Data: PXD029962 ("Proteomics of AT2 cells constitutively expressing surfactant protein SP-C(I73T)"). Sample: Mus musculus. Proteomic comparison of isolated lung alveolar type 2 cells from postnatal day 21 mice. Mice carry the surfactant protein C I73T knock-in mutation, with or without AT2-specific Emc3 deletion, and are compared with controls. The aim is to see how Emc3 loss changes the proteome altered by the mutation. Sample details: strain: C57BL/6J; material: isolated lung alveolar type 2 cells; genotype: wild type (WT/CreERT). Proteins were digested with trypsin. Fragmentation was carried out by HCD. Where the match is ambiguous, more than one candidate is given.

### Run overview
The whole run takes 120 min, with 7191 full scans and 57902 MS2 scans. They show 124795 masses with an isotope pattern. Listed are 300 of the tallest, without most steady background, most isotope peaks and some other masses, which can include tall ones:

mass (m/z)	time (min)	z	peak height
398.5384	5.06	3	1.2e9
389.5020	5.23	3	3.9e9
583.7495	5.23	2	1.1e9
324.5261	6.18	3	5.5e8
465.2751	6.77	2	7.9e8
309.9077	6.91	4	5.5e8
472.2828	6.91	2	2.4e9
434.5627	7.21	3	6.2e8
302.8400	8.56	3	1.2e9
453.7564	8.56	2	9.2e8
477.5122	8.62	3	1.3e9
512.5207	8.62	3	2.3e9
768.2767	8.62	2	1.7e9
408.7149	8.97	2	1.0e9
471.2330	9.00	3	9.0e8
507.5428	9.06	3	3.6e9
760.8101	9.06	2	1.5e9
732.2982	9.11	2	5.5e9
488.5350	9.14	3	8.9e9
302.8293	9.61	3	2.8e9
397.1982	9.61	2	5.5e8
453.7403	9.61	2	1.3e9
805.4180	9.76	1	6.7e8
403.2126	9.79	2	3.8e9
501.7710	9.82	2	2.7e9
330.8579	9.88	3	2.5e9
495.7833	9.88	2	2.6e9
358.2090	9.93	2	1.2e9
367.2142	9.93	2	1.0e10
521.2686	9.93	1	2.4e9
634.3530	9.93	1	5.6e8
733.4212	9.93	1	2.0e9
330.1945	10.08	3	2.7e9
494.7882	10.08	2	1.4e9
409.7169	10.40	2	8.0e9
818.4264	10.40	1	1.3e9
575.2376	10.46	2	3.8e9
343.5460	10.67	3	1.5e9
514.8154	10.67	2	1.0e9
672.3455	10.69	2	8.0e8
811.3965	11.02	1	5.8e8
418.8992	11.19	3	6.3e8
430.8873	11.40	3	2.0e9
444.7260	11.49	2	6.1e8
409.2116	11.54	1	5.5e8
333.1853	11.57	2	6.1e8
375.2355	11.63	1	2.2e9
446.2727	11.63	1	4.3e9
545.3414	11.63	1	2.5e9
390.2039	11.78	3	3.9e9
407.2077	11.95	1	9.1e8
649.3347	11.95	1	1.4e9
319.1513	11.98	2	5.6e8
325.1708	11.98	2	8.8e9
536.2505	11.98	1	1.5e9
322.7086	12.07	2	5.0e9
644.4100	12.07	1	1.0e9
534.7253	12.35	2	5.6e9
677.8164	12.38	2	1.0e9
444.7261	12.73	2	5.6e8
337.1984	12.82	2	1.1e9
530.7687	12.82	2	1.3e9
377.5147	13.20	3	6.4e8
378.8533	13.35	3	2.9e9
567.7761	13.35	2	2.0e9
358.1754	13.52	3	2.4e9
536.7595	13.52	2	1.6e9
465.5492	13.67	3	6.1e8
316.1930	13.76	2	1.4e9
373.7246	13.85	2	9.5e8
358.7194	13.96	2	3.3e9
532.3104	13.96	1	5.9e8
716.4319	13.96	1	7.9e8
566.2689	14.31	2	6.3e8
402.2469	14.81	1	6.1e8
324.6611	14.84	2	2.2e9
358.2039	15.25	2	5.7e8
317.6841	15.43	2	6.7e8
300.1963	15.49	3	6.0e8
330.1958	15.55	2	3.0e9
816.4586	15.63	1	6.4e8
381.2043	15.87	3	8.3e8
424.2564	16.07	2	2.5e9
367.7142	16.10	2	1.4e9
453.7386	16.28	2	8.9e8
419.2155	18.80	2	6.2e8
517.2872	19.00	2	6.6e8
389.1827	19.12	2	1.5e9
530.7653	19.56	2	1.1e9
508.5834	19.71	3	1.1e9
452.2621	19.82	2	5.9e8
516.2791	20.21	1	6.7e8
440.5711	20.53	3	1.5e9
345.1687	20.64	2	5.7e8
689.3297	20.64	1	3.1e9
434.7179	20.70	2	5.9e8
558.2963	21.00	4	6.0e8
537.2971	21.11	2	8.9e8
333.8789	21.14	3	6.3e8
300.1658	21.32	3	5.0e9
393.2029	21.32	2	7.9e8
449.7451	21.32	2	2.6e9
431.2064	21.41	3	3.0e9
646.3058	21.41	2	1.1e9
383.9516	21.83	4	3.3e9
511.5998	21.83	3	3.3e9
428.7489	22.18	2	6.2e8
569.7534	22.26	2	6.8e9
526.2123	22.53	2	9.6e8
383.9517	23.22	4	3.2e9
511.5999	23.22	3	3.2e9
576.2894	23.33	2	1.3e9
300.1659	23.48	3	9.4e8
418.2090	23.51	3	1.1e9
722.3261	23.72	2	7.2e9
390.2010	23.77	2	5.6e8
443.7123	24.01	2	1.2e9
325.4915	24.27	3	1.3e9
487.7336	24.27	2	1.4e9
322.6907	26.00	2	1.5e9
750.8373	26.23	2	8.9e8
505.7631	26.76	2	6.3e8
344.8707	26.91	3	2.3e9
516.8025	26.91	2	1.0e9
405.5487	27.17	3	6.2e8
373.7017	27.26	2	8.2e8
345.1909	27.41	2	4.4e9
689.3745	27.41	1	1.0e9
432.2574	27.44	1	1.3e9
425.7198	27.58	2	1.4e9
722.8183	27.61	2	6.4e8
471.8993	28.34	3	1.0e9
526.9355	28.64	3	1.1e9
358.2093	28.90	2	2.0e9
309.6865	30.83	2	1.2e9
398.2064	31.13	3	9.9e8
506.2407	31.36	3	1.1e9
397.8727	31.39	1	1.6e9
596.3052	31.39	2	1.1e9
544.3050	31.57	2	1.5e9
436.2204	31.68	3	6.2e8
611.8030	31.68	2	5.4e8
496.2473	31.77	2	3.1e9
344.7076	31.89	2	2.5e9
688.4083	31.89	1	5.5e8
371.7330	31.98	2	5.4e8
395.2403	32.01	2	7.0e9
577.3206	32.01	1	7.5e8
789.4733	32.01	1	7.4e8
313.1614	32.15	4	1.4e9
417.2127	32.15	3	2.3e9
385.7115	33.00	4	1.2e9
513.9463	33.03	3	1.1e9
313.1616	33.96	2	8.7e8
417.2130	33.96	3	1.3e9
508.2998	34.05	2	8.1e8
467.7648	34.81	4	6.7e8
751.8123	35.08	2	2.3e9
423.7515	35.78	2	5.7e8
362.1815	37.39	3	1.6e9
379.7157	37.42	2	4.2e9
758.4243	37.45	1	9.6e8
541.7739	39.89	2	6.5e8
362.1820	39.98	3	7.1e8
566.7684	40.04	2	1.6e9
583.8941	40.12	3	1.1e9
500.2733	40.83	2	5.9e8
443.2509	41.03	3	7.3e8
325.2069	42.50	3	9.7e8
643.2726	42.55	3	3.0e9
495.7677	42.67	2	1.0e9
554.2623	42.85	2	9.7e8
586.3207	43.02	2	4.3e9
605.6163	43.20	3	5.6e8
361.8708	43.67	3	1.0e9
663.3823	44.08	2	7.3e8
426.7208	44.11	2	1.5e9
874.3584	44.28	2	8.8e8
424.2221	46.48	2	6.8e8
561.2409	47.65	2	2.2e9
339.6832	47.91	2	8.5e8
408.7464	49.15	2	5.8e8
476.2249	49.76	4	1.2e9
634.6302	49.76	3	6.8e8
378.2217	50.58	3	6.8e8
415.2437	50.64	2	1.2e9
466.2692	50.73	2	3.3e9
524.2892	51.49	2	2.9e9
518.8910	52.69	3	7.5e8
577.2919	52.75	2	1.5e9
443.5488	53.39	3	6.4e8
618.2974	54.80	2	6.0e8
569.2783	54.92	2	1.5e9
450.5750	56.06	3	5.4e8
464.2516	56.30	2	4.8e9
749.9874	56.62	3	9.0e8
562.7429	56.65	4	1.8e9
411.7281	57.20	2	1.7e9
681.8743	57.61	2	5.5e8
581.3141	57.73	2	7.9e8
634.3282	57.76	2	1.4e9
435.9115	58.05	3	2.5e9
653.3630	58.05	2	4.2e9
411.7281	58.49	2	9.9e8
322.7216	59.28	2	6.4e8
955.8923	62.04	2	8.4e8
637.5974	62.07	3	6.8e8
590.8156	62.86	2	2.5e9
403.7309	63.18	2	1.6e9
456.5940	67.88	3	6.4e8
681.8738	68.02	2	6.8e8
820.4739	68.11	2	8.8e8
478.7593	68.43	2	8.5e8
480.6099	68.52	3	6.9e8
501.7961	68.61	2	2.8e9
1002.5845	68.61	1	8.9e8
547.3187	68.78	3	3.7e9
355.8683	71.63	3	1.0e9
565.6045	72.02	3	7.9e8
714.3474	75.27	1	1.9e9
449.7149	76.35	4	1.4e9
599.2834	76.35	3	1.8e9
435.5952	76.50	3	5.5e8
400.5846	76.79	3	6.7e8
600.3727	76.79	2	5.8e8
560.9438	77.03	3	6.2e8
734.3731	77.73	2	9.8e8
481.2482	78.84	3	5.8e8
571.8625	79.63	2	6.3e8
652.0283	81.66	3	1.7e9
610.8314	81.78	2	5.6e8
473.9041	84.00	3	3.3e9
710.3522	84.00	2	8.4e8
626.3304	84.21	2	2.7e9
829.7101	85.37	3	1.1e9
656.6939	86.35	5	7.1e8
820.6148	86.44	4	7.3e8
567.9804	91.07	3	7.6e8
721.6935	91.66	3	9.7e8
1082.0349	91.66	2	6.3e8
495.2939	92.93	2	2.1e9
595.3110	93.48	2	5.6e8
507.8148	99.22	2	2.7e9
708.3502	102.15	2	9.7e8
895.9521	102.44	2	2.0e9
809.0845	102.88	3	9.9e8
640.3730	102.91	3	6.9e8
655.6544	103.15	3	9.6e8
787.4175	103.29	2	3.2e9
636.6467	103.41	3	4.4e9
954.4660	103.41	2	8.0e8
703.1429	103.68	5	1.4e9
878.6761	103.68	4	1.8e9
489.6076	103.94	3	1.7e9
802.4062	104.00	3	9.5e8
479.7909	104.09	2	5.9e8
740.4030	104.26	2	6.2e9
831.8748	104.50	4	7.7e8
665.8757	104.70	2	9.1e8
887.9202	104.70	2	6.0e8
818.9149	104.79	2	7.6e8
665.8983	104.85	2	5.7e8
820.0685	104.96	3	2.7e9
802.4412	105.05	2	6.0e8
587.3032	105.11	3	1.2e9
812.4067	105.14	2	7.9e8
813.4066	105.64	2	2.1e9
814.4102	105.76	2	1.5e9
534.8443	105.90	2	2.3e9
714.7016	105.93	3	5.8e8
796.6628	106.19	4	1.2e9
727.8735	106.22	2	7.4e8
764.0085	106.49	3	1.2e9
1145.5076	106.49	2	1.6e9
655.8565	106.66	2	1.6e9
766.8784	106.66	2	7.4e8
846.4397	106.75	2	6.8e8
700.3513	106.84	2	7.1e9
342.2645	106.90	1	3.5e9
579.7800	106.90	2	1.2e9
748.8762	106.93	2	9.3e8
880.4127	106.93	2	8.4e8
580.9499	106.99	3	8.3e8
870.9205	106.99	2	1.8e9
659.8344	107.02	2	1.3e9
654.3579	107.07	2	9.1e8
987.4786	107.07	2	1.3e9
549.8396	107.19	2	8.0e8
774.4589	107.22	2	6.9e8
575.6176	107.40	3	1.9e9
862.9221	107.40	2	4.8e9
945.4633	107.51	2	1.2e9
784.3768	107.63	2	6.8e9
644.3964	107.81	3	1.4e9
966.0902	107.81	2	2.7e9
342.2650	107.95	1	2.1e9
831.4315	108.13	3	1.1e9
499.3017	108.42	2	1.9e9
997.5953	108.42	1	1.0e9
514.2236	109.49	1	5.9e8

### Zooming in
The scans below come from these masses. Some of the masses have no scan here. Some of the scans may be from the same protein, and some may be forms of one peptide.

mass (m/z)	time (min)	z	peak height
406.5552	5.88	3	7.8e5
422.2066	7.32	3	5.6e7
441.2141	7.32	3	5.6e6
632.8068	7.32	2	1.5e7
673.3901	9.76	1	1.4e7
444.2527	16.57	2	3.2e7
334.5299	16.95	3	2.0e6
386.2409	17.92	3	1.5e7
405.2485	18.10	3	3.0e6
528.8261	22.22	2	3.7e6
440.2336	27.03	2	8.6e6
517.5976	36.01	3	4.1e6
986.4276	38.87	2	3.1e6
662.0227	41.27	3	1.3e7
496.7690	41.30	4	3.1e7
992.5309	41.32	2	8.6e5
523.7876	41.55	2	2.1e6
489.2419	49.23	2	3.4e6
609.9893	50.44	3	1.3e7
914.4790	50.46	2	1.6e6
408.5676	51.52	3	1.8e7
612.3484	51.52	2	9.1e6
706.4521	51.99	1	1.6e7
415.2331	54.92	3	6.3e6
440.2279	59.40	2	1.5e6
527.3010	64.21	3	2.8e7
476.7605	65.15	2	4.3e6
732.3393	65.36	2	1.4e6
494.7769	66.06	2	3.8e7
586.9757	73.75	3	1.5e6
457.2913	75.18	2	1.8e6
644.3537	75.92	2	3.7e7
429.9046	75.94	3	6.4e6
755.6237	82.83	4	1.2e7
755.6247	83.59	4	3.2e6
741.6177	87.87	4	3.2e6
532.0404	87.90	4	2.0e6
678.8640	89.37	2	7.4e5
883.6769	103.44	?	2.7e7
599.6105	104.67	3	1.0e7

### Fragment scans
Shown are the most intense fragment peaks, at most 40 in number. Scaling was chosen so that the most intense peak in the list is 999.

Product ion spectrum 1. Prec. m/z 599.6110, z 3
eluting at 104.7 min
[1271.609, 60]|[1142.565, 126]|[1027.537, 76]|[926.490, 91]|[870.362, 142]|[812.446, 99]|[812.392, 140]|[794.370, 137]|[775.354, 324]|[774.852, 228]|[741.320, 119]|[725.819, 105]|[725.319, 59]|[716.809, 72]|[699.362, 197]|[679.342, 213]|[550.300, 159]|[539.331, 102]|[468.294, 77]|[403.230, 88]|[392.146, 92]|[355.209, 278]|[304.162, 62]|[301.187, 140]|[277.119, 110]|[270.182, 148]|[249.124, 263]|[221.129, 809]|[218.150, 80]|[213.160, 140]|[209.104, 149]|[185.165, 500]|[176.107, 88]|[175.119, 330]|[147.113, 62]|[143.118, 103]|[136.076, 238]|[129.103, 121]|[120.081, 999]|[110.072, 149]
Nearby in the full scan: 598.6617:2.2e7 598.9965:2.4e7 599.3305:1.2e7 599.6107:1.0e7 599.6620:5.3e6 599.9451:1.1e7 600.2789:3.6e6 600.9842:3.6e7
Peak labels: 175.119: y1 +R, 304.162: y2 +E, 403.230: y3 +V, 550.300: y4 +F, 679.342: y5 +E, 794.370: y6 +D, 725.319: y11²⁺, 774.852: y12²⁺ +V, 249.124: b2 +TF, 741.320: b6, 716.809: y11-NH3²⁺, 221.129: a2, 277.119: int(EF), 392.146: int(DEF), 120.081: immonium F, 136.076: immonium Y, 775.354: y12²⁺ isotope
First choice: TFVQENVYDEFVER + a sodium ion in place of a proton (+21.982 Da) (site open) (90%)
From: Aldehyde dehydrogenase, mitochondrial (Aldh2, P47738)

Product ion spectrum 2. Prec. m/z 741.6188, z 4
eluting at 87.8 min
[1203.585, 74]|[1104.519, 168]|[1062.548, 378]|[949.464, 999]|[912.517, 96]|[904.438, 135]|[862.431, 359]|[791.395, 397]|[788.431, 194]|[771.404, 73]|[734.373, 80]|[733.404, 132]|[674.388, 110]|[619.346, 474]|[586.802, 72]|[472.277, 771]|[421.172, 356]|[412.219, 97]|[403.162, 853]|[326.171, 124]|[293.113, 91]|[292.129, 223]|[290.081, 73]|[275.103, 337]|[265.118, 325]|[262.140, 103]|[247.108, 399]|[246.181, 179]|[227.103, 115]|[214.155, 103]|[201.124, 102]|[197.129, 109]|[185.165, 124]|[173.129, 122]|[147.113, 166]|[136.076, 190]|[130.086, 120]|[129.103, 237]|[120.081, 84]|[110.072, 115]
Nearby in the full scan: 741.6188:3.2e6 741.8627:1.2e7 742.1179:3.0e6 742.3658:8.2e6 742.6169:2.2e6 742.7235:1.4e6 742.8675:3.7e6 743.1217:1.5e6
Peak labels: 147.113: y1 +K, 262.140: y2 +D, 904.438: y8, 1104.519: y10 +AE, 1203.585: y11 +V, 674.388: b6, 788.431: b7 +N, 129.103: y1-H2O, 130.086: y1-NH3, 771.404: b7-NH3, 120.081: immonium F
First choice: KTFPTVNPSTGEVIC(cam)QVAEGNKEDVDK as its M+1 isotope (90%)
From: Aldehyde dehydrogenase, mitochondrial (Aldh2, P47738)

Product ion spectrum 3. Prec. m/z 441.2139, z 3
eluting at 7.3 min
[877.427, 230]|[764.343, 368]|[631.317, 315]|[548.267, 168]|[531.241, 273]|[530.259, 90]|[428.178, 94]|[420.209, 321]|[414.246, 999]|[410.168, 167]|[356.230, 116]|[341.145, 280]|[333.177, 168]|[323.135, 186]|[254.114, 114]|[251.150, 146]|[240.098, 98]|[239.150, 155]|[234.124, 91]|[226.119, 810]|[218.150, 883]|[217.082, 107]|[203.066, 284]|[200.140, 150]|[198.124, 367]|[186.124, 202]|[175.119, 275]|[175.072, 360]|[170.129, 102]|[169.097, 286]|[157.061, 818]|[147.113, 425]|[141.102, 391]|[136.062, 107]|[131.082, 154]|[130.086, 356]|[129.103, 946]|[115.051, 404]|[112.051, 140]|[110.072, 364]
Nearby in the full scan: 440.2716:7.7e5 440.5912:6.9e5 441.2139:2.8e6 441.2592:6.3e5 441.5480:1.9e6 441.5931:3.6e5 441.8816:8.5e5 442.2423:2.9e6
Peak labels: 147.113: y1 +K, 218.150: y2 +A, 333.177: y3 +D, 420.209: y4 +S, 548.267: y5 +Q, 764.343: y7 +SE, 877.427: y8 +I, 203.066: b2 +SD, 129.103: y1-H2O, 130.086: y1-NH3, 200.140: y2-H2O, 530.259: y5-H2O, 531.241: y5-NH3, 428.178: b4-NH3, 175.072: a2, 356.230: int(GK(cam)I)
First choice: SDGK(cam)ISEQSDAK (55%); or (cam)-SDGKISEQSDAK (20%)
Too few site-determining ions to place the modification firmly.
From: ATP synthase F(1) complex subunit alpha, mitochondrial (Atp5f1a, Q03265), if the peptide is right

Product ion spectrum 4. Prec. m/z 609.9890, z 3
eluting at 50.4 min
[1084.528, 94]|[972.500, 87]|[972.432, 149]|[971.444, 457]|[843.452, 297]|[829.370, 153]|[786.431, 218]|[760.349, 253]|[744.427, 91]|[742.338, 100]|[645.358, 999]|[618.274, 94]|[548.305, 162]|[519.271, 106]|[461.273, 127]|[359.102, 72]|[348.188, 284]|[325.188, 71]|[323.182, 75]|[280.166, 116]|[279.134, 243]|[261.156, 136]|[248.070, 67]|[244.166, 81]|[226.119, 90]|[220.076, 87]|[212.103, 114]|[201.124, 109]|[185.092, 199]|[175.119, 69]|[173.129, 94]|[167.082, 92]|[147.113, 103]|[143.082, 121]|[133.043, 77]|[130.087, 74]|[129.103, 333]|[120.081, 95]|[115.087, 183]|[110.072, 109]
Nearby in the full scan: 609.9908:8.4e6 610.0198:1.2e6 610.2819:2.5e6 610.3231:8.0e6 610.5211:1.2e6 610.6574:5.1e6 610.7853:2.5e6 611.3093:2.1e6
Peak labels: 147.113: y1 +K, 261.156: y2 +N, 348.188: y3 +S, 461.273: y4 +I, 548.305: y5 +S, 645.358: y6 +P, 323.182: y6²⁺, 744.427: y7 +V, 143.082: b2 +AA, 760.349: b8, 971.444: b10 +PN, 1084.528: b11 +L, 129.103: y1-H2O, 130.087: y1-NH3, 212.103: b3-H2O, 742.338: b8-H2O, 115.087: a2, 167.082: int(PS-H2O), 173.129: int(SI-CO), 185.092: int(PS), 201.124: int(SI), 325.188: int(PNL)
First choice: AASGTKEDPNLVPSISNK (99%)
From: Cytochrome c oxidase subunit 5B, mitochondrial (Cox5b, P19536)
Further peaks fit a co-eluting peptide: C(cam)SEGPGLC(cam)LAR, charge 2, m/z 610.29; its peaks: 175.119: y1, 248.070: b2, 519.271: y4, 786.431: y7, 843.452: y8, 972.500: y9

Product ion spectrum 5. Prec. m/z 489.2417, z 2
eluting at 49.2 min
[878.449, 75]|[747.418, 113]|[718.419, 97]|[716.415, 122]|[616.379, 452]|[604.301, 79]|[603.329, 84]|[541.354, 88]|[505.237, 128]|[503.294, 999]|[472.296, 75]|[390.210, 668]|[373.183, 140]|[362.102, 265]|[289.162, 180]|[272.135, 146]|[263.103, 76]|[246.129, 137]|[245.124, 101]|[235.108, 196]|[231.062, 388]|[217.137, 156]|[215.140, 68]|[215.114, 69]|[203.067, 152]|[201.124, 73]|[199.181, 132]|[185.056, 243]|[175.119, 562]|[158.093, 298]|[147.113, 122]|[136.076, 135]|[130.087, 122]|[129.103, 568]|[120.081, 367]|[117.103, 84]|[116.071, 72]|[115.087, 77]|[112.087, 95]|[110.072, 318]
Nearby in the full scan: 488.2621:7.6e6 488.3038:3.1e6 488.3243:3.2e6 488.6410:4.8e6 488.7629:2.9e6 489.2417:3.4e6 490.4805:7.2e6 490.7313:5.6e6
Peak labels: 175.119: y1 +R, 289.162: y3 +GG, 390.210: y4 +T, 503.294: y5 +I, 616.379: y6 +L, 747.418: y7 +M, 231.062: b2 +DD, 362.102: b3 +M, 158.093: y1-NH3, 215.114: y2-NH3, 272.135: y3-NH3, 373.183: y4-NH3, 203.067: a2, 215.140: int(IT), 112.087: immonium R-NH3
First choice: DDMLITGGR (99%)
From: Aldehyde oxidase 3 (Aox3, G3X982) (or a close relative)

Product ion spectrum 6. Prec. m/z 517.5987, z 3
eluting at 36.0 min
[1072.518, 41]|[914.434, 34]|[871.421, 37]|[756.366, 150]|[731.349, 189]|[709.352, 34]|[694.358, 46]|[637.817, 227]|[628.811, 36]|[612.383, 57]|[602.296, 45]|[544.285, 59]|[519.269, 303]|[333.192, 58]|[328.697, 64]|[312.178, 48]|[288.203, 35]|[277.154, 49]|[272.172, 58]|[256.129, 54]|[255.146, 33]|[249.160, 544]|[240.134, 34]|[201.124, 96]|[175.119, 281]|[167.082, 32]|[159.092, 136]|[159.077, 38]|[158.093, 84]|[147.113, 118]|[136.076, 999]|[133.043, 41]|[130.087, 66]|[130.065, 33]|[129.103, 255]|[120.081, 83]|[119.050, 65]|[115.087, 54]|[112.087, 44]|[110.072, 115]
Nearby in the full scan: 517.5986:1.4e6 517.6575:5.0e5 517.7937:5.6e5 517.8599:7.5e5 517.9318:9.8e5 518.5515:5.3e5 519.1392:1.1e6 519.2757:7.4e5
Peak labels: 175.119: y1 +R, 519.269: y4 +GTW, 731.349: y6 +PD, 602.296: y10²⁺, 637.817: y11²⁺ +A, 694.358: y12²⁺ +I, 277.154: b2 +YI, 158.093: y1-NH3, 628.811: y11-H2O²⁺, 1072.518: b10-NH3, 249.160: a2, 159.077: int(AS), 112.087: immonium R-NH3, 136.076: immonium Y, 159.092: immonium W
First choice: YIASTQRPDGTWR (99%)
From: Partner of Y14 and mago (Pym1, Q8CHP5)

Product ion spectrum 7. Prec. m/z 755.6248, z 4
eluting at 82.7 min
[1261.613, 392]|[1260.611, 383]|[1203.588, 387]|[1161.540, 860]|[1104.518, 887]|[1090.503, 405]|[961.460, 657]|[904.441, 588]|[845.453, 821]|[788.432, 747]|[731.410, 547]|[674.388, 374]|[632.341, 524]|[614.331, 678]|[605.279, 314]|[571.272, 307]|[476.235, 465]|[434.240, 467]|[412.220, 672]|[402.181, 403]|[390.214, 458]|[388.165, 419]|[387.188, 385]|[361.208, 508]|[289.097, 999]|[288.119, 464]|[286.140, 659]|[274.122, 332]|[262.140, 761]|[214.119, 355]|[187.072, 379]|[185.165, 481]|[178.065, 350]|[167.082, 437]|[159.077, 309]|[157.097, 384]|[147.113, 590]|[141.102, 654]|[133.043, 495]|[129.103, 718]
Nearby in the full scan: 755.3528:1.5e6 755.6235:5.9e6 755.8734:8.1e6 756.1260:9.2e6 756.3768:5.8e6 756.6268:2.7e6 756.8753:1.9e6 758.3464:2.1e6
Peak labels: 147.113: y1 +K, 262.140: y2 +D, 361.208: y3 +V, 476.235: y4 +D, 605.279: y5 +E, 904.441: y8 +GNK, 1104.518: y10 +AE, 1203.588: y11 +V, 434.240: b3 +(cam)-KTF, 632.341: b5 +PT, 731.410: b6 +V, 845.453: b7 +N, 129.103: y1-H2O, 614.331: b5-H2O, 286.140: int(PST), 288.119: int(TGE), 387.188: int(TGEV), 388.165: int(C(cam)QV), 402.181: int(IC(cam)Q), 412.220: int(PTVN), 571.272: int(PSTGEV), 133.043: immonium C(cam)
First choice: (cam)-KTFPTVNPSTGEVIC(cam)QVAEGNKEDVDK (35%)
From: Aldehyde dehydrogenase, mitochondrial (Aldh2, P47738), if the peptide is right

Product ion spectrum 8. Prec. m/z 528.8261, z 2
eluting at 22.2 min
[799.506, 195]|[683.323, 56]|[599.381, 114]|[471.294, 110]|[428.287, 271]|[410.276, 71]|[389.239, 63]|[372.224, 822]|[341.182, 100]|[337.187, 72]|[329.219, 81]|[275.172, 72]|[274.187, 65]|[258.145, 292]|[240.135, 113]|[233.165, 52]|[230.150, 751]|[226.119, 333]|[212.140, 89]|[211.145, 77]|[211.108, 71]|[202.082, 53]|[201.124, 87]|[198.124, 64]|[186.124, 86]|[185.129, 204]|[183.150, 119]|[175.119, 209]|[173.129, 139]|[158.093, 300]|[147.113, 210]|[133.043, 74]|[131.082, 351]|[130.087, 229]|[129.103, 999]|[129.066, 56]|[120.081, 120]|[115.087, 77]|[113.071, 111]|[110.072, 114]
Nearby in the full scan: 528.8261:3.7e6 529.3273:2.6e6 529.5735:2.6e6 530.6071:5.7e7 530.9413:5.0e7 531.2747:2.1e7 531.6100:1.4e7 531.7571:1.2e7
Peak labels: 147.113: y1 +K, 275.172: y2 +Q, 372.224: y3 +P, 471.294: y4 +V, 799.506: y7 +TVK, 258.145: b2 +(cam)-TV, 129.103: y1-H2O, 130.087: y1-NH3, 240.135: b2-H2O, 341.182: b3-H2O, 131.082: a1, 230.150: a2, 173.129: int(VT-CO), 198.124: int(PQ-CO), 201.124: int(VT), 226.119: int(PQ), 329.219: int(TVK), 428.287: int(VTVK)
First choice: (cam)-TVTVKVPQK (70%)
From: Aldehyde dehydrogenase, mitochondrial (Aldh2, P47738), if the peptide is right

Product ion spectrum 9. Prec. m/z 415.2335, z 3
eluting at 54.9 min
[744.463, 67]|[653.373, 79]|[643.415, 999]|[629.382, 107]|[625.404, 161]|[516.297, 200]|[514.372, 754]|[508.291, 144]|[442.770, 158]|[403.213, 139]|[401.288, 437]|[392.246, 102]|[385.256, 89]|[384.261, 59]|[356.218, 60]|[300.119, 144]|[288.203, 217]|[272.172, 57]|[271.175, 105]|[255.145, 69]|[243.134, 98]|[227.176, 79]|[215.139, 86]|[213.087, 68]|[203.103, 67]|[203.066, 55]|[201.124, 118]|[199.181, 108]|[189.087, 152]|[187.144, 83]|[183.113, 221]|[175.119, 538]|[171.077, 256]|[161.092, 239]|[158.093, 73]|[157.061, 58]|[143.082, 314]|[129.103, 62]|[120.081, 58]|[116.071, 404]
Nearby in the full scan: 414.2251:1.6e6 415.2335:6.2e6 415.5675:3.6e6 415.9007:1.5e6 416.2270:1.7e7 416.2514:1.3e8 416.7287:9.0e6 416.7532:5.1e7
Peak labels: 175.119: y1 +R, 288.203: y2 +L, 385.256: y3 +P, 392.246: y6²⁺ +LER, 442.770: y7²⁺ +T, 508.291: y8²⁺ +M, 158.093: y1-NH3, 271.175: y2-NH3, 653.373: y5-NH3, 201.124: a2
First choice: EVMTLERPLR (99%)
From: Phospholipid scramblase 1 (Plscr1, Q9JJ00)

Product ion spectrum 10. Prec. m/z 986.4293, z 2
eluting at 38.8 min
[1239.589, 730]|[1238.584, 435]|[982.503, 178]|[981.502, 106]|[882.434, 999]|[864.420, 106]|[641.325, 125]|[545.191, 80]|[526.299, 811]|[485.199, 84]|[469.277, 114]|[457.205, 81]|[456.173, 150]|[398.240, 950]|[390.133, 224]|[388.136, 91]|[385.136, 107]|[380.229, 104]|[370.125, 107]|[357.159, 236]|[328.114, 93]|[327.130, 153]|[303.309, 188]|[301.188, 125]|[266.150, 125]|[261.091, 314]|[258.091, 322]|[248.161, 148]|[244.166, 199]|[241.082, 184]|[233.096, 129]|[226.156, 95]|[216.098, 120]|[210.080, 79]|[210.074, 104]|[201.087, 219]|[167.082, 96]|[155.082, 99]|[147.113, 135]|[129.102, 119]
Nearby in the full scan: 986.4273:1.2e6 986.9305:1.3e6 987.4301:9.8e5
Peak labels: no assignments
First choice: none found

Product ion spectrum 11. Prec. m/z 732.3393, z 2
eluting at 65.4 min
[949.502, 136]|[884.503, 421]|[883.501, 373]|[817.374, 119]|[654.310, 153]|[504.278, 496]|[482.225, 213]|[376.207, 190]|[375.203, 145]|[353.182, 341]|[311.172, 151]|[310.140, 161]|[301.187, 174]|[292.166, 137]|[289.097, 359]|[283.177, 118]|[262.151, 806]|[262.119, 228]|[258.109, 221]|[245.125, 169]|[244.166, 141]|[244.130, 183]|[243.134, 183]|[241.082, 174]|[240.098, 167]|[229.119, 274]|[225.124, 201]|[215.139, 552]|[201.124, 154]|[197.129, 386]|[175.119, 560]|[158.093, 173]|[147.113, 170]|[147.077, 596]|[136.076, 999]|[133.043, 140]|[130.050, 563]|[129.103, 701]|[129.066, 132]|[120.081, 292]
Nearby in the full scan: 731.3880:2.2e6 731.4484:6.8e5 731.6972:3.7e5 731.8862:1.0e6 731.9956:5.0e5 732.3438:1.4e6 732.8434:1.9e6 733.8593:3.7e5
Peak labels: 147.077: y1 +Q, 310.140: y2 +Y, 654.310: y5 +KDT, 817.374: y6 +Y, 243.134: b2 +EL, 129.066: y1-H2O, 130.050: y1-NH3, 225.124: b2-H2O, 353.182: b3-H2O, 482.225: b4-H2O, 215.139: a2, 120.081: immonium F, 136.076: immonium Y
First choice: ELQEFYKDTYQ (99%)
From: CD9 antigen (Cd9, P40240)

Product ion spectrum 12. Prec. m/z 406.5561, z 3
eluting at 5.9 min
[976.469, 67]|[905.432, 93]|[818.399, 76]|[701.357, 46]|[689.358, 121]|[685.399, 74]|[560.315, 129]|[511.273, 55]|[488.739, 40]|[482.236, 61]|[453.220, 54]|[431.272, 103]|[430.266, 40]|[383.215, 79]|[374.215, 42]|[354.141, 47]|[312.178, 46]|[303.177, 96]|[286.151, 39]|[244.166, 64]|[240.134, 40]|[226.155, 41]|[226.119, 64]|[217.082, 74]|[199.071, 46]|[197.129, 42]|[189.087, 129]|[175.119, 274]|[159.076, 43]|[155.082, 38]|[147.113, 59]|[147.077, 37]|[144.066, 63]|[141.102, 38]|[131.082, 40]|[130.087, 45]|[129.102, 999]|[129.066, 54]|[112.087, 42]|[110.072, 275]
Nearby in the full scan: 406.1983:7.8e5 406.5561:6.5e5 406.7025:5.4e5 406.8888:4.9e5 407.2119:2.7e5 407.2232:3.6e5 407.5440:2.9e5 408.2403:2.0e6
Peak labels: 175.119: y1 +R, 303.177: y2 +Q, 431.272: y3 +K, 560.315: y4 +E, 689.358: y5 +E, 818.399: y6 +E, 905.432: y7 +S, 453.220: y7²⁺, 976.469: y8 +A, 488.739: y8²⁺, 286.151: y2-NH3, 112.087: immonium R-NH3
First choice: LKASEEEKQR (99%)
From: Coiled-coil domain-containing protein 91 (Ccdc91, Q9D8L5)

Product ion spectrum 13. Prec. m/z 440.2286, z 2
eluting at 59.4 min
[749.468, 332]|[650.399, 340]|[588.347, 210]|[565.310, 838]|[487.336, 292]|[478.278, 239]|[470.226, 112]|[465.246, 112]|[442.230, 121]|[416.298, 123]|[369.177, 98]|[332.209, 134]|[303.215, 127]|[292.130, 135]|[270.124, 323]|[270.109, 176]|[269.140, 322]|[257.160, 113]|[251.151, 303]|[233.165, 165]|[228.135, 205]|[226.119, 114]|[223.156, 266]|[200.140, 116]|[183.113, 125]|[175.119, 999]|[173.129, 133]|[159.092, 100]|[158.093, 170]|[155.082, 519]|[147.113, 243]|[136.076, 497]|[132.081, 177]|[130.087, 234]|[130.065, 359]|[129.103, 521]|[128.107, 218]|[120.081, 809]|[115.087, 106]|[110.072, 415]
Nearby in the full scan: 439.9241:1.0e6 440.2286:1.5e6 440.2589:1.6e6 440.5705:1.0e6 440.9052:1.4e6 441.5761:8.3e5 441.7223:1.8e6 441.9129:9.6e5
Peak labels: 175.119: y1 +R, 478.278: y4 +GFV, 565.310: y5 +S, 158.093: y1-NH3, 257.160: y2-NH3, 292.130: int(SGF), 120.081: immonium F, 159.092: immonium W
First choice: QWSGFVR (95%)
From: Phospholipid scramblase 1 (Plscr1, Q9JJ00)

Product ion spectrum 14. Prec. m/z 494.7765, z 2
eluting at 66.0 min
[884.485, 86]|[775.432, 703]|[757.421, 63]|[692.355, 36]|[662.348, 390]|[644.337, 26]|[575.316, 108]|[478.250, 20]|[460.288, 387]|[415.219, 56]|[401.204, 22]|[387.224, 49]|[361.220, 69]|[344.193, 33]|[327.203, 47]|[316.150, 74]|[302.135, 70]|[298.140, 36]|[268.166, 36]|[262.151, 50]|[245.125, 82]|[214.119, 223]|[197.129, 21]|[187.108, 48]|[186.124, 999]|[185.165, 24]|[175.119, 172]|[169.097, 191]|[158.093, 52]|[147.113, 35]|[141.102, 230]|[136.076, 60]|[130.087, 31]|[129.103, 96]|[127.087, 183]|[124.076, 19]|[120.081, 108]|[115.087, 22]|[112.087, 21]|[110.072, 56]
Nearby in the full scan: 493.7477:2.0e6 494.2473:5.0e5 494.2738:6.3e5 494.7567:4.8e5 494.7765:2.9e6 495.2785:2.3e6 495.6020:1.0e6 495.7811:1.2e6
Peak labels: 175.119: y1 +R, 262.151: y2 +S, 361.220: y3 +V, 460.288: y4 +V, 575.316: y5 +D, 662.348: y6 +S, 775.432: y7 +L, 214.119: b2 +NV, 327.203: b3 +L, 158.093: y1-NH3, 245.125: y2-NH3, 344.193: y3-NH3, 644.337: y6-H2O, 757.421: y7-H2O, 186.124: a2, 169.097: int(VS-H2O), 187.108: int(VS), 298.140: int(LSD-H2O), 302.135: int(SDV), 316.150: int(LSD), 401.204: int(SDVV), 415.219: int(VLSD), 112.087: immonium R-NH3
First choice: NVLSDVVSR (99%)
From: Aldehyde oxidase 3 (Aox3, G3X982)

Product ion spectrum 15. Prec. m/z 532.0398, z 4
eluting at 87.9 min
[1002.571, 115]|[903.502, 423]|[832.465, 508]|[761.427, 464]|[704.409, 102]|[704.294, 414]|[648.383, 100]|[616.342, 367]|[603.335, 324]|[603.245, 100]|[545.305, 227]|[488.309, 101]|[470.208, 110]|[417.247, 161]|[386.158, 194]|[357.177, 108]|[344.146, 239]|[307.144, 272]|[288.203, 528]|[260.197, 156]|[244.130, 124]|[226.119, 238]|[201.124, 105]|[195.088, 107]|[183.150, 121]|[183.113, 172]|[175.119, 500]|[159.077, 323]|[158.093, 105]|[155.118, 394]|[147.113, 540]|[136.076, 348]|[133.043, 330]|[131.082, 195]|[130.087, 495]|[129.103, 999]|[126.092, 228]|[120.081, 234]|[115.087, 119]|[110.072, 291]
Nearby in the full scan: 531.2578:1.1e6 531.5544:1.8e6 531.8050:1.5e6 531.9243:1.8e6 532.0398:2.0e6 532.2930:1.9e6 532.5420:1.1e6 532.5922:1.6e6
Peak labels: 175.119: y1 +R, 704.409: y6, 761.427: y7 +G, 832.465: y8 +A, 903.502: y9 +A, 1002.571: y10 +V, 159.077: b2 +TG, 158.093: y1-NH3, 131.082: a2, 110.072: immonium H
First choice: TGSTEVGHLIQVAAGSSNLKR (90%)
From: Aldehyde dehydrogenase, mitochondrial (Aldh2, P47738)

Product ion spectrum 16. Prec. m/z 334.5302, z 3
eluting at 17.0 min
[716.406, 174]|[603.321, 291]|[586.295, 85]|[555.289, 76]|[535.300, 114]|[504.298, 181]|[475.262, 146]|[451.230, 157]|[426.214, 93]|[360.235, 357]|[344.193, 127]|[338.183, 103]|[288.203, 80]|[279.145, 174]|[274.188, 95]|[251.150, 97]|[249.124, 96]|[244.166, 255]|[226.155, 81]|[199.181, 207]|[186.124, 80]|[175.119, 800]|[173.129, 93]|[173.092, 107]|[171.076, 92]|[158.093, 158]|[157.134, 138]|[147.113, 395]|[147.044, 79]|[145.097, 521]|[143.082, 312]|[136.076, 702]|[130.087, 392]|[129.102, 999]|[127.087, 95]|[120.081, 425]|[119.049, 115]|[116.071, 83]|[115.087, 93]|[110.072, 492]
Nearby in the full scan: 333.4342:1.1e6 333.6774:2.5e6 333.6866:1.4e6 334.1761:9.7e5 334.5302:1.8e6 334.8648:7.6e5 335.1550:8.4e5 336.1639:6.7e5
Peak labels: 175.119: y1 +R, 360.235: y3 +GK, 475.262: y4 +D, 603.321: y5 +Q, 716.406: y6 +L, 173.092: b2 +TA, 158.093: y1-NH3, 586.295: y5-NH3, 145.097: a2
First choice: TALLQDGKR (99%)
From: Protein DPCD (Dpcd, Q8BPA8)

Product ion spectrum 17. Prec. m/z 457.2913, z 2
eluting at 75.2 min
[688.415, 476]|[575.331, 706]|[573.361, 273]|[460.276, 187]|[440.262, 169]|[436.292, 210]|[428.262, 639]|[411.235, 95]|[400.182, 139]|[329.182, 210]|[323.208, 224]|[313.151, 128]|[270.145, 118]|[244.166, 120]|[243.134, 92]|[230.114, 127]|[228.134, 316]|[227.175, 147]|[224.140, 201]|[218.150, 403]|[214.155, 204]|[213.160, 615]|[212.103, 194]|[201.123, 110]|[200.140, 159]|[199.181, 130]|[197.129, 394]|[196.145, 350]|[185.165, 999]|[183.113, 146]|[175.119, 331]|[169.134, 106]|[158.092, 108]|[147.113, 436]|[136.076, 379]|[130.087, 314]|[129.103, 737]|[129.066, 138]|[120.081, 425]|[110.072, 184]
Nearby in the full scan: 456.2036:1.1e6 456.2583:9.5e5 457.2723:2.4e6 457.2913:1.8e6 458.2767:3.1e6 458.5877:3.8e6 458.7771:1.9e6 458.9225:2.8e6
Peak labels: 147.113: y1 +K, 218.150: y2 +A, 460.276: y4 +LE, 573.361: y5 +L, 129.103: y1-H2O, 130.087: y1-NH3, 200.140: y2-H2O, 201.123: y2-NH3, 329.182: y3-H2O, 224.140: b2-H2O, 323.208: b3-H2O, 436.292: b4-H2O, 214.155: a2
First choice: QLVLLEAK (99%)
From: Centrosomal protein of 89 kDa (Cep89, Q9CZX2)
Further peaks fit a co-eluting peptide: AGVIFPVGR, charge 2, m/z 458.28; its peaks: 129.066: b2, 175.119: y1, 228.134: b3, 428.262: y4, 575.331: y5, 688.415: y6

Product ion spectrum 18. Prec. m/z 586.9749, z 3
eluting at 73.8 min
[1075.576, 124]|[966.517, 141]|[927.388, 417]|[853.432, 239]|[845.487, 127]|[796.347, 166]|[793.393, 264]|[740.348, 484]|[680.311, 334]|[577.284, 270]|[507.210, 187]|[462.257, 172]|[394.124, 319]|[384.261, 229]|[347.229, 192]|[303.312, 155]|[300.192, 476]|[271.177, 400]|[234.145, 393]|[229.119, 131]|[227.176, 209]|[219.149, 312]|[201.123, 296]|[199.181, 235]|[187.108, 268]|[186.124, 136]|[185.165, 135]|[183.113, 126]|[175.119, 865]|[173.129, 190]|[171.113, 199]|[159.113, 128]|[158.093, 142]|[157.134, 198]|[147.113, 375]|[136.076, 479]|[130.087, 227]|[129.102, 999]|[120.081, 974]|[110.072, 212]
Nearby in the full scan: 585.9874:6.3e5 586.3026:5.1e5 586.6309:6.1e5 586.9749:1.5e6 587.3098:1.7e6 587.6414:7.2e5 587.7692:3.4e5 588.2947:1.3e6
Peak labels: 147.113: y1 +K, 234.145: y2 +S, 347.229: y3 +L, 462.257: y4 +D, 577.284: y5 +D, 740.348: y6 +Y, 853.432: y7 +I, 966.517: y8 +I, 680.311: b6, 793.393: b7 +L, 129.102: y1-H2O, 130.087: y1-NH3, 394.124: int(YDD), 507.210: int(IYDD), 110.072: immonium H, 136.076: immonium Y
First choice: DNGK(cam)HALIIYDDLSK (40%); or DNGKH(cam)ALIIYDDLSK (25%); or (cam)-DNGKHALIIYDDLSK (5%)
Too few site-determining ions to place the modification firmly.
From: ATP synthase F(1) complex subunit alpha, mitochondrial (Atp5f1a, Q03265), if the peptide is right

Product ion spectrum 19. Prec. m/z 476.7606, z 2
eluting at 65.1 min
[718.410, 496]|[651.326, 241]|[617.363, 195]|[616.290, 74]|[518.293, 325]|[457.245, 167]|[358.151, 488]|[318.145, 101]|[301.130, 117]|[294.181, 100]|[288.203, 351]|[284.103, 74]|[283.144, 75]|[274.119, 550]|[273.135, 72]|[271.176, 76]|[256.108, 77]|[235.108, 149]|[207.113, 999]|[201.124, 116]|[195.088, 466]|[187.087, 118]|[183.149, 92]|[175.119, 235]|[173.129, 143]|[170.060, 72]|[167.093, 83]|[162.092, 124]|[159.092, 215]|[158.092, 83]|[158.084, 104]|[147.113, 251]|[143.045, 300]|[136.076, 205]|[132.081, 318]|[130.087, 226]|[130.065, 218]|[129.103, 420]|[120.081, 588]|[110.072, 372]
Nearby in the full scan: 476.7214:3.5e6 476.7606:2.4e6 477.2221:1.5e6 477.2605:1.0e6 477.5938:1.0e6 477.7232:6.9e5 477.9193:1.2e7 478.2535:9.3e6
Peak labels: 175.119: y1 +R, 288.203: y2 +L, 518.293: y4 +TE, 617.363: y5 +V, 718.410: y6 +T, 235.108: b2 +SF, 158.092: y1-NH3, 271.176: y2-NH3, 318.145: b3-H2O, 207.113: a2, 120.081: immonium F
First choice: SFTVTELR (99%)
From: Endoribonuclease LACTB2 (Lactb2, Q99KR3)

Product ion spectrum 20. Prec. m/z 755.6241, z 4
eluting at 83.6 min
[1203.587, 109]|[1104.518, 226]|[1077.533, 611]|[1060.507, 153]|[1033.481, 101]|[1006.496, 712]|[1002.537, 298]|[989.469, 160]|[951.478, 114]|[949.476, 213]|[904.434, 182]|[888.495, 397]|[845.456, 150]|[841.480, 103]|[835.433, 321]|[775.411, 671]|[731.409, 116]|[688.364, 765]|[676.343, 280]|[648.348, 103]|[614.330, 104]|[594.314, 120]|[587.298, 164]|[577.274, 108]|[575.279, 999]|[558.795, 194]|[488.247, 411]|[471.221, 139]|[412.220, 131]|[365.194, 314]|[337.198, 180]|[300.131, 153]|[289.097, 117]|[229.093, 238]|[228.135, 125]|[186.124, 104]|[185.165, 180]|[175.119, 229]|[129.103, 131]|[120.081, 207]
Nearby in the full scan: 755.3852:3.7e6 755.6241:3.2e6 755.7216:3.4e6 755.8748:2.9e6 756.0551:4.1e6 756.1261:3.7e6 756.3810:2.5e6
Peak labels: 904.434: y8, 1033.481: y9 +E, 1104.518: y10 +A, 1203.587: y11 +V, 731.409: b6, 845.456: b7 +N, 129.103: y1-H2O, 614.330: b5-H2O, 949.476: b17-H2O²⁺, 120.081: immonium F
First choice: K(cam)TFPTVNPSTGEVIC(cam)QVAEGNKEDVDK (30%); or (cam)-KTFPTVNPSTGEVIC(cam)QVAEGNKEDVDK (5%)
Too few site-determining ions to place the modification firmly.
From: Aldehyde dehydrogenase, mitochondrial (Aldh2, P47738), if the peptide is right

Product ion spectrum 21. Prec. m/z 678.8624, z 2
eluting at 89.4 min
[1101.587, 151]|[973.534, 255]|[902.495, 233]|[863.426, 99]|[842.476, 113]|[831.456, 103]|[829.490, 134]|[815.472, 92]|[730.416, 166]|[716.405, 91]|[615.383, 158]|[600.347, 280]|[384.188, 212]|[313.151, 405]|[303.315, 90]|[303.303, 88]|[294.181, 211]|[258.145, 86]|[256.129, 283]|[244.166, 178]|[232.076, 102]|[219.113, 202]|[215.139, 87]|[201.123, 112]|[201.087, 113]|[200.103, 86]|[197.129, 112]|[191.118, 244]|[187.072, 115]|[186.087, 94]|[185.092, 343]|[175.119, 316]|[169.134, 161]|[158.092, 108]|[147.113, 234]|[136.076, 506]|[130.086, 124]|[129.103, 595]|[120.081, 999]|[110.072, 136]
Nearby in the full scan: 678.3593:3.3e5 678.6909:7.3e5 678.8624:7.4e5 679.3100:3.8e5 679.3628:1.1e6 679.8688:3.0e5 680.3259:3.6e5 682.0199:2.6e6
Peak labels: 175.119: y1 +R, 615.383: y5, 730.416: y6 +D, 831.456: y7 +T, 902.495: y8 +A, 973.534: y9 +A, 1101.587: y11 +GA, 185.092: b2 +(ac)-AA, 256.129: b3 +A, 313.151: b4 +G, 384.188: b5 +A, 158.092: y1-NH3, 200.103: int(AAG)
First choice: (ac)-AAAGAAATDLEVVR (99%)
From: GPI-anchor transamidase component PIGS (Pigs, Q6PD26)

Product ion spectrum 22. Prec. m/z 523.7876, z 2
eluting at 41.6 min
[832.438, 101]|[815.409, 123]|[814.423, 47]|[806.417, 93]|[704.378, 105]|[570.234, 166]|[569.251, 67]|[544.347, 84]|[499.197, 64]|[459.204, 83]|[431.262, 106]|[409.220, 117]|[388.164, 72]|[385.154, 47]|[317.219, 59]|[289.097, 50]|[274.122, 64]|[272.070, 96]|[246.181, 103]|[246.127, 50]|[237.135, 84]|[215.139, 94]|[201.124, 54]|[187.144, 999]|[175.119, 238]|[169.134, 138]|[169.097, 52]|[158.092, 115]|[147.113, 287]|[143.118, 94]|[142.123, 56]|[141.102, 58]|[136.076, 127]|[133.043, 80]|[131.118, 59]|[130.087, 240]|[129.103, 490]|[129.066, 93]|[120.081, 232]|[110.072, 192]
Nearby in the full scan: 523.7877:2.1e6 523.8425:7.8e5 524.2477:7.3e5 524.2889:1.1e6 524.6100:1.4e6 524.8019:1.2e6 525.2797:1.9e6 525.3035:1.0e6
Peak labels: 147.113: y1 +K, 246.181: y2 +V, 317.219: y3 +A, 431.262: y4 +N, 544.347: y5 +L, 704.378: y6 +C(cam), 832.438: y7 +Q, 215.139: b2 +TL, 129.103: y1-H2O, 130.087: y1-NH3, 815.409: y7-NH3, 187.144: a2, 246.127: int(C(cam)L-CO), 274.122: int(C(cam)L), 289.097: int(QC(cam)), 388.164: int(C(cam)LN), 459.204: int(C(cam)LNA), 133.043: immonium C(cam)
First choice: TLQC(cam)LNAVK (99%)
From: Nucleoporin NUP188 (Nup188, Q6ZQH8)

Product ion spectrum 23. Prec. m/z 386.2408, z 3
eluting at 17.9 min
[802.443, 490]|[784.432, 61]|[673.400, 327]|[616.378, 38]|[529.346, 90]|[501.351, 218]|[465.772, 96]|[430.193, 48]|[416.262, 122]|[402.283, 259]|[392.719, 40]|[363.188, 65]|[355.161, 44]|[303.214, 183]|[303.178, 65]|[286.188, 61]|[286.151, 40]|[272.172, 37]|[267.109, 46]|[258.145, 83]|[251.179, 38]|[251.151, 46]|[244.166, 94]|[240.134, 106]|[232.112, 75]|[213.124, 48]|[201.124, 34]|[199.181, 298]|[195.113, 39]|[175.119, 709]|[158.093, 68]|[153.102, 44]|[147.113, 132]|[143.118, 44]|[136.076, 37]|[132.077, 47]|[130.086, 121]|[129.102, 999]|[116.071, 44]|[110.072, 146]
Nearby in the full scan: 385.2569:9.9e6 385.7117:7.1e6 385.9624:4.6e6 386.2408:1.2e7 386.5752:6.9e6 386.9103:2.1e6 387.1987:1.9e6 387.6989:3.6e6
Peak labels: 175.119: y1 +R, 303.214: y2 +K, 402.283: y3 +V, 501.351: y4 +V, 251.179: y4²⁺, 616.378: y5 +D, 673.400: y6 +G, 802.443: y7 +E, 465.772: y8²⁺ +K, 158.093: y1-NH3, 286.188: y2-NH3, 784.432: y7-H2O, 392.719: y7-H2O²⁺, 199.181: a2, 240.134: int(KE-H2O), 258.145: int(KE), 430.193: int(KEGD)
First choice: LIKEGDVVKR (99%)
From: ATP synthase F(1) complex subunit alpha, mitochondrial (Atp5f1a, Q03265)

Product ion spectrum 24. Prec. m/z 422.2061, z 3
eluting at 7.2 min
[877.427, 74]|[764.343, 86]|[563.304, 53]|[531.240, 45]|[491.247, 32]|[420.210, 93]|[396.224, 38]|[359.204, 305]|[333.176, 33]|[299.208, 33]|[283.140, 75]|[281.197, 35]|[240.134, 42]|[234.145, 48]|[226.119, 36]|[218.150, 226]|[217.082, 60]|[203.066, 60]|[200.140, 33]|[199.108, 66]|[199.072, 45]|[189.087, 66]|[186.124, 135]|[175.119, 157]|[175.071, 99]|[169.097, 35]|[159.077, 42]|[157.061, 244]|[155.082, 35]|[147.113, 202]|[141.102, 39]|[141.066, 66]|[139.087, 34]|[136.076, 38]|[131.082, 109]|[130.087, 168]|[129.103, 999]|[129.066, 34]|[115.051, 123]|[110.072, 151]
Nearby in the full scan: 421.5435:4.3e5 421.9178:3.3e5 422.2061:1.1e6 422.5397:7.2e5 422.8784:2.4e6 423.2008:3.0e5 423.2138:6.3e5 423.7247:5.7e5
Peak labels: 147.113: y1 +K, 218.150: y2 +A, 333.176: y3 +D, 420.210: y4 +S, 764.343: y7 +SEQ, 877.427: y8 +I, 203.066: b2 +SD, 129.103: y1-H2O, 130.087: y1-NH3, 200.140: y2-H2O, 531.240: y5-NH3, 175.071: a2, 299.208: int(GKI)
First choice: SDGKISEQSDAK (99%)
From: ATP synthase F(1) complex subunit alpha, mitochondrial (Atp5f1a, Q03265)

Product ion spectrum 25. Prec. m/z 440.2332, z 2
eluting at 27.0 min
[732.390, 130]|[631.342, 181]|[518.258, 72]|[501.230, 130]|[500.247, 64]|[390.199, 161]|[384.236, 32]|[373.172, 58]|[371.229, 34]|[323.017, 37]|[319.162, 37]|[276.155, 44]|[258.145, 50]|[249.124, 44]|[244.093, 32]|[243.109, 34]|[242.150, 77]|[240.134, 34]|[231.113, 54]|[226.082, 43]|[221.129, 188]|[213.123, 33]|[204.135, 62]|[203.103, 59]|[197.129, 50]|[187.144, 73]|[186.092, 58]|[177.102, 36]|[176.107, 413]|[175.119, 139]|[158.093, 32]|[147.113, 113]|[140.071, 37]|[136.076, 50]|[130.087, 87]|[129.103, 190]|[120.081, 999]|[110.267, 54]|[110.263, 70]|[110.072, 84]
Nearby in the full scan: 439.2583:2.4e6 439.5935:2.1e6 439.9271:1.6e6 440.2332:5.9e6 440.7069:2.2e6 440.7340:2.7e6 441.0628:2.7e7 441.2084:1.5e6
Peak labels: 147.113: y1 +K, 276.155: y2 +E, 390.199: y3 +N, 518.258: y4 +Q, 631.342: y5 +L, 732.390: y6 +T, 249.124: b2 +FT, 129.103: y1-H2O, 130.087: y1-NH3, 258.145: y2-H2O, 373.172: y3-NH3, 500.247: y4-H2O, 501.230: y4-NH3, 231.113: b2-H2O, 221.129: a2, 226.082: int(NE-H2O), 242.150: int(LQ), 243.109: int(QN), 244.093: int(NE), 120.081: immonium F
First choice: FTLQNEK (99%)
From: Phospholipid scramblase 1 (Plscr1, Q9JJ00)

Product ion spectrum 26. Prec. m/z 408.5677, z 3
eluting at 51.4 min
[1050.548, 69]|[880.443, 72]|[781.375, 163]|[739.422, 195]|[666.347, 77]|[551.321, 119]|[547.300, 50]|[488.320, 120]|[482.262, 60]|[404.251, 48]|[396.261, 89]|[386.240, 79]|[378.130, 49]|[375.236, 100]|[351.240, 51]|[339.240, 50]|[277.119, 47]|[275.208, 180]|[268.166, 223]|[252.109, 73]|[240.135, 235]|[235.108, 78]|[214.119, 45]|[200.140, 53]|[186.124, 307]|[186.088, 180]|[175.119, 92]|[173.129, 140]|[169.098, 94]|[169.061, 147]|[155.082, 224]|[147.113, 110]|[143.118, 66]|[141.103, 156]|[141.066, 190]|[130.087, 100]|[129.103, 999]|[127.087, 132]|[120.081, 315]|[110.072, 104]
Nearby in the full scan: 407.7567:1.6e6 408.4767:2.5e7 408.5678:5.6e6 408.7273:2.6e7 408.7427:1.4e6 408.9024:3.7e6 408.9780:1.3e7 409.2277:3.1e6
Peak labels: 175.119: y1 +R, 375.236: y3 +IS, 488.320: y4 +I, 739.422: y7 +GGH, 214.119: b2 +NV, 186.124: a2, 110.072: immonium H
First choice: NVASLGGHIISR (90%)
From: Aldehyde oxidase 3 (Aox3, G3X982)
Further peaks fit a co-eluting peptide: ANVAKPGLVDDFEKK, charge 4, m/z 408.48; its peaks: 147.113: y1, 186.088: b2, 275.208: y2, 404.251: y3, 551.321: y4, 666.347: y5, 781.375: y6, 880.443: y7, 1050.548: y9

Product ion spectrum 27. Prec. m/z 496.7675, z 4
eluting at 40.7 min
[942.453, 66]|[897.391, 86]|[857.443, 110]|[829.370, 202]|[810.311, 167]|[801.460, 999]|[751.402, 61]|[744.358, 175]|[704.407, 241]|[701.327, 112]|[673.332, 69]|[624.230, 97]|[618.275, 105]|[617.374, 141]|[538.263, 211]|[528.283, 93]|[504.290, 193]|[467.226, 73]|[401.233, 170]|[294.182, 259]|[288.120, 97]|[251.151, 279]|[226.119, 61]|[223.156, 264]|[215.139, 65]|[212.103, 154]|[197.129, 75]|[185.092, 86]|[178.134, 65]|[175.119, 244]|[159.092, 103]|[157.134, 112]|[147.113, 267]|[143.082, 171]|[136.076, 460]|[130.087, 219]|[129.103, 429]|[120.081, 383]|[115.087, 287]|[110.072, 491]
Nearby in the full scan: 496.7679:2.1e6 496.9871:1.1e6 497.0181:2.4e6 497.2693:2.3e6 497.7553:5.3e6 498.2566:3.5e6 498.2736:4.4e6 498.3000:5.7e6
Against scan 4, the neutral mass is about 156.10 Da heavier. Shared peaks include that scan's b2. Shifted by that mass, divided by the ion's charge: scan 4's y3 to 504.290 (y4 here), y4 to 617.374 (y5 here), y5 to 704.407 (y6 here), y6 to 801.460 (y7 here), y6²⁺ to 401.233 (y7²⁺ here).
Peak labels: 175.119: y1 +R, 504.290: y4 +SNK, 617.374: y5 +I, 704.407: y6 +S, 801.460: y7 +P, 401.233: y7²⁺, 143.082: b2 +AA, 212.103: b3-H2O, 115.087: a2
First choice: AASGTKEDPNLVPSISNKR (90%)
From: Cytochrome c oxidase subunit 5B, mitochondrial (Cox5b, P19536)

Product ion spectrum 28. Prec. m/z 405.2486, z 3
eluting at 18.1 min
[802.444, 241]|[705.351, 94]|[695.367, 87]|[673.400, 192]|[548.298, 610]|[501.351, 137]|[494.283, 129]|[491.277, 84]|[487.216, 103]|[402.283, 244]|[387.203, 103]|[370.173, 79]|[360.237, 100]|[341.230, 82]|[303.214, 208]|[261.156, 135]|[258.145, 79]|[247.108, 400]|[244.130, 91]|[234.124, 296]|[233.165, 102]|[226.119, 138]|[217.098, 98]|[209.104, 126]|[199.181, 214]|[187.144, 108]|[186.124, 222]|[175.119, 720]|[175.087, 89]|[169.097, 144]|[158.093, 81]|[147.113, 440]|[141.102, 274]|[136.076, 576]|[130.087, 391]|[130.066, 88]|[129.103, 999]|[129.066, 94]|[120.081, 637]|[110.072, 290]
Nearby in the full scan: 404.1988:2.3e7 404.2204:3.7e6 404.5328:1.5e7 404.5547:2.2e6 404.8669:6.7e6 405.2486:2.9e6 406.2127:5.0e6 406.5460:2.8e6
Against scan 23, this peptide measures about 57.02 Da heavier. Recurring here: scan 23's y1, y2, y3, y4, y6 and y7. Moved by the same mass, divided by the ion's charge: that scan's y8²⁺ to 494.283.
Peak labels: 175.119: y1 +R, 303.214: y2 +K, 402.283: y3 +V, 501.351: y4 +V, 673.400: y6 +GD, 802.444: y7 +E, 494.283: y8²⁺ +K(cam), 158.093: y1-NH3, 695.367: b6-H2O, 199.181: a2, 487.216: int(K(cam)EGD)
First choice: LIK(cam)EGDVVKR (75%)
From: ATP synthase F(1) complex subunit alpha, mitochondrial (Atp5f1a, Q03265), if the peptide is right

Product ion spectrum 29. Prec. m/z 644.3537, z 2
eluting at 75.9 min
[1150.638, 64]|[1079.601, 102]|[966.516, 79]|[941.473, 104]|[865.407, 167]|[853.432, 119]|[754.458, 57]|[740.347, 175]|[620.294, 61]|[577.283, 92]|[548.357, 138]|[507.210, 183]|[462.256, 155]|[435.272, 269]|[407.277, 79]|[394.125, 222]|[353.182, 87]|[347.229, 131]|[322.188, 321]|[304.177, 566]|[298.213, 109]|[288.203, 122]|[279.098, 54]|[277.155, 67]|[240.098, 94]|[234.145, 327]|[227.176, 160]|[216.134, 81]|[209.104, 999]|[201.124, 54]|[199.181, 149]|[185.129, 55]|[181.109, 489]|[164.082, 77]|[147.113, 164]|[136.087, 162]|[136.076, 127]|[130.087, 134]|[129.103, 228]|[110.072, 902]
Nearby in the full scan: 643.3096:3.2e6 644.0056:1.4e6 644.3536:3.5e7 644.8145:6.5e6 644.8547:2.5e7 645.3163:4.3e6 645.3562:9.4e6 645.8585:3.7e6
Peak labels: 147.113: y1 +K, 234.145: y2 +S, 347.229: y3 +L, 462.256: y4 +D, 577.283: y5 +D, 740.347: y6 +Y, 853.432: y7 +I, 966.516: y8 +I, 1079.601: y9 +L, 1150.638: y10 +A, 209.104: b2 +HA, 322.188: b3 +L, 435.272: b4 +I, 548.357: b5 +I, 941.473: b8 +YDD, 129.103: y1-H2O, 130.087: y1-NH3, 216.134: y2-H2O, 304.177: b3-H2O, 181.109: a2, 407.277: a4, 185.129: int(AL), 199.181: int(LI-CO), 201.124: int(LS), 227.176: int(LI), 277.155: int(IY), 279.098: int(YD), 298.213: int(ALI), 394.125: int(YDD), 507.210: int(IYDD), 110.072: immonium H, 136.076: immonium Y
First choice: HALIIYDDLSK (99%)
From: ATP synthase F(1) complex subunit alpha, mitochondrial (Atp5f1a, Q03265)

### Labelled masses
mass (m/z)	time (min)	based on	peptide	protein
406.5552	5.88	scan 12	LKASEEEKQR	Ccdc91
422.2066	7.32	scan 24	SDGKISEQSDAK	Atp5f1a
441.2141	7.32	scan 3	SDGK(cam)ISEQSDAK (uncertain)	Atp5f1a, if the peptide is right
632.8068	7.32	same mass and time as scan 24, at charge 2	SDGKISEQSDAK	Atp5f1a
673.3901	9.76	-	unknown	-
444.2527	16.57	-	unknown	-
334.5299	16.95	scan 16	TALLQDGKR	Dpcd
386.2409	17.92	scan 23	LIKEGDVVKR	Atp5f1a
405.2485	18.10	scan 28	LIK(cam)EGDVVKR (uncertain)	Atp5f1a, if the peptide is right
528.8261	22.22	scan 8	(cam)-TVTVKVPQK (uncertain)	Aldh2, if the peptide is right
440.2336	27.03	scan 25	FTLQNEK	Plscr1
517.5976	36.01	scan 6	YIASTQRPDGTWR	Pym1
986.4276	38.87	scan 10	unknown	-
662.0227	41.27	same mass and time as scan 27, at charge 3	AASGTKEDPNLVPSISNKR	Cox5b
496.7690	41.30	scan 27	AASGTKEDPNLVPSISNKR	Cox5b
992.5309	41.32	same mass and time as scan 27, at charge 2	AASGTKEDPNLVPSISNKR	Cox5b
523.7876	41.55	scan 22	TLQC(cam)LNAVK	Nup188
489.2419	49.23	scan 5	DDMLITGGR	Aox3 (or a close relative)
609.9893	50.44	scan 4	AASGTKEDPNLVPSISNK	Cox5b
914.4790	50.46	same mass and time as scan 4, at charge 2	AASGTKEDPNLVPSISNK	Cox5b
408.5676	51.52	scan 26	NVASLGGHIISR	Aox3
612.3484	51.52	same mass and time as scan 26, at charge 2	NVASLGGHIISR	Aox3
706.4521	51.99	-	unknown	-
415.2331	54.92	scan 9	EVMTLERPLR	Plscr1
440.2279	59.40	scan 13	QWSGFVR	Plscr1
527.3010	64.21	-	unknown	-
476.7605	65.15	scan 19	SFTVTELR	Lactb2
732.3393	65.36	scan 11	ELQEFYKDTYQ	Cd9
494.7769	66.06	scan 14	NVLSDVVSR	Aox3
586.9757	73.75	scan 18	DNGK(cam)HALIIYDDLSK (only a guess)	Atp5f1a, if the peptide is right
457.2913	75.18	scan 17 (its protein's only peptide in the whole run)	QLVLLEAK	Cep89 (rests on one peptide)
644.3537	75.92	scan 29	HALIIYDDLSK	Atp5f1a
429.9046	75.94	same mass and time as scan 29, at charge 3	HALIIYDDLSK	Atp5f1a
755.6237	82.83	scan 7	(cam)-KTFPTVNPSTGEVIC(cam)QVAEGNKEDVDK (only a guess)	Aldh2, if the peptide is right
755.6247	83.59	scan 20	K(cam)TFPTVNPSTGEVIC(cam)QVAEGNKEDVDK (only a guess)	Aldh2, if the peptide is right
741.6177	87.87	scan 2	KTFPTVNPSTGEVIC(cam)QVAEGNKEDVDK as its M+1 isotope	Aldh2
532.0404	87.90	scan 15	TGSTEVGHLIQVAAGSSNLKR	Aldh2
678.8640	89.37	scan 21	(ac)-AAAGAAATDLEVVR	Pigs
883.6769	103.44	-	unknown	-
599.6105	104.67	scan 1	TFVQENVYDEFVER, carrying a sodium ion in place of a proton (+21.982 Da) at an undetermined site	Aldh2

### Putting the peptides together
- Scans 1, 2 and 15: 3 peptides of Aldehyde dehydrogenase, mitochondrial (Aldh2, P47738). These scans cover residues 54-80, 263-283 and 327-340 of its 519 residues. Scans 7, 8 and 20 may belong here too.
- Scans 4 and 27: 2 peptides of Cytochrome c oxidase subunit 5B, mitochondrial (Cox5b, P19536). These scans cover residues 68-86 of its 128 residues.
- Scans 5, 14 and 26: 3 peptides of Aldehyde oxidase 3 (Aox3, G3X982). These scans cover residues 317-325, 351-362 and 836-844 of its 1335 residues. 1 of the peptides could also come from a close relative.
- Scans 9, 13 and 25: 3 peptides of Phospholipid scramblase 1 (Plscr1, Q9JJ00). These scans cover residues 180-189, 226-232 and 271-277 of its 328 residues.
- Scans 23, 24 and 29: 3 peptides of ATP synthase F(1) complex subunit alpha, mitochondrial (Atp5f1a, Q03265). These scans cover residues 124-133, 306-316 and 528-539 of its 553 residues. Scans 3, 18 and 28 may belong here too.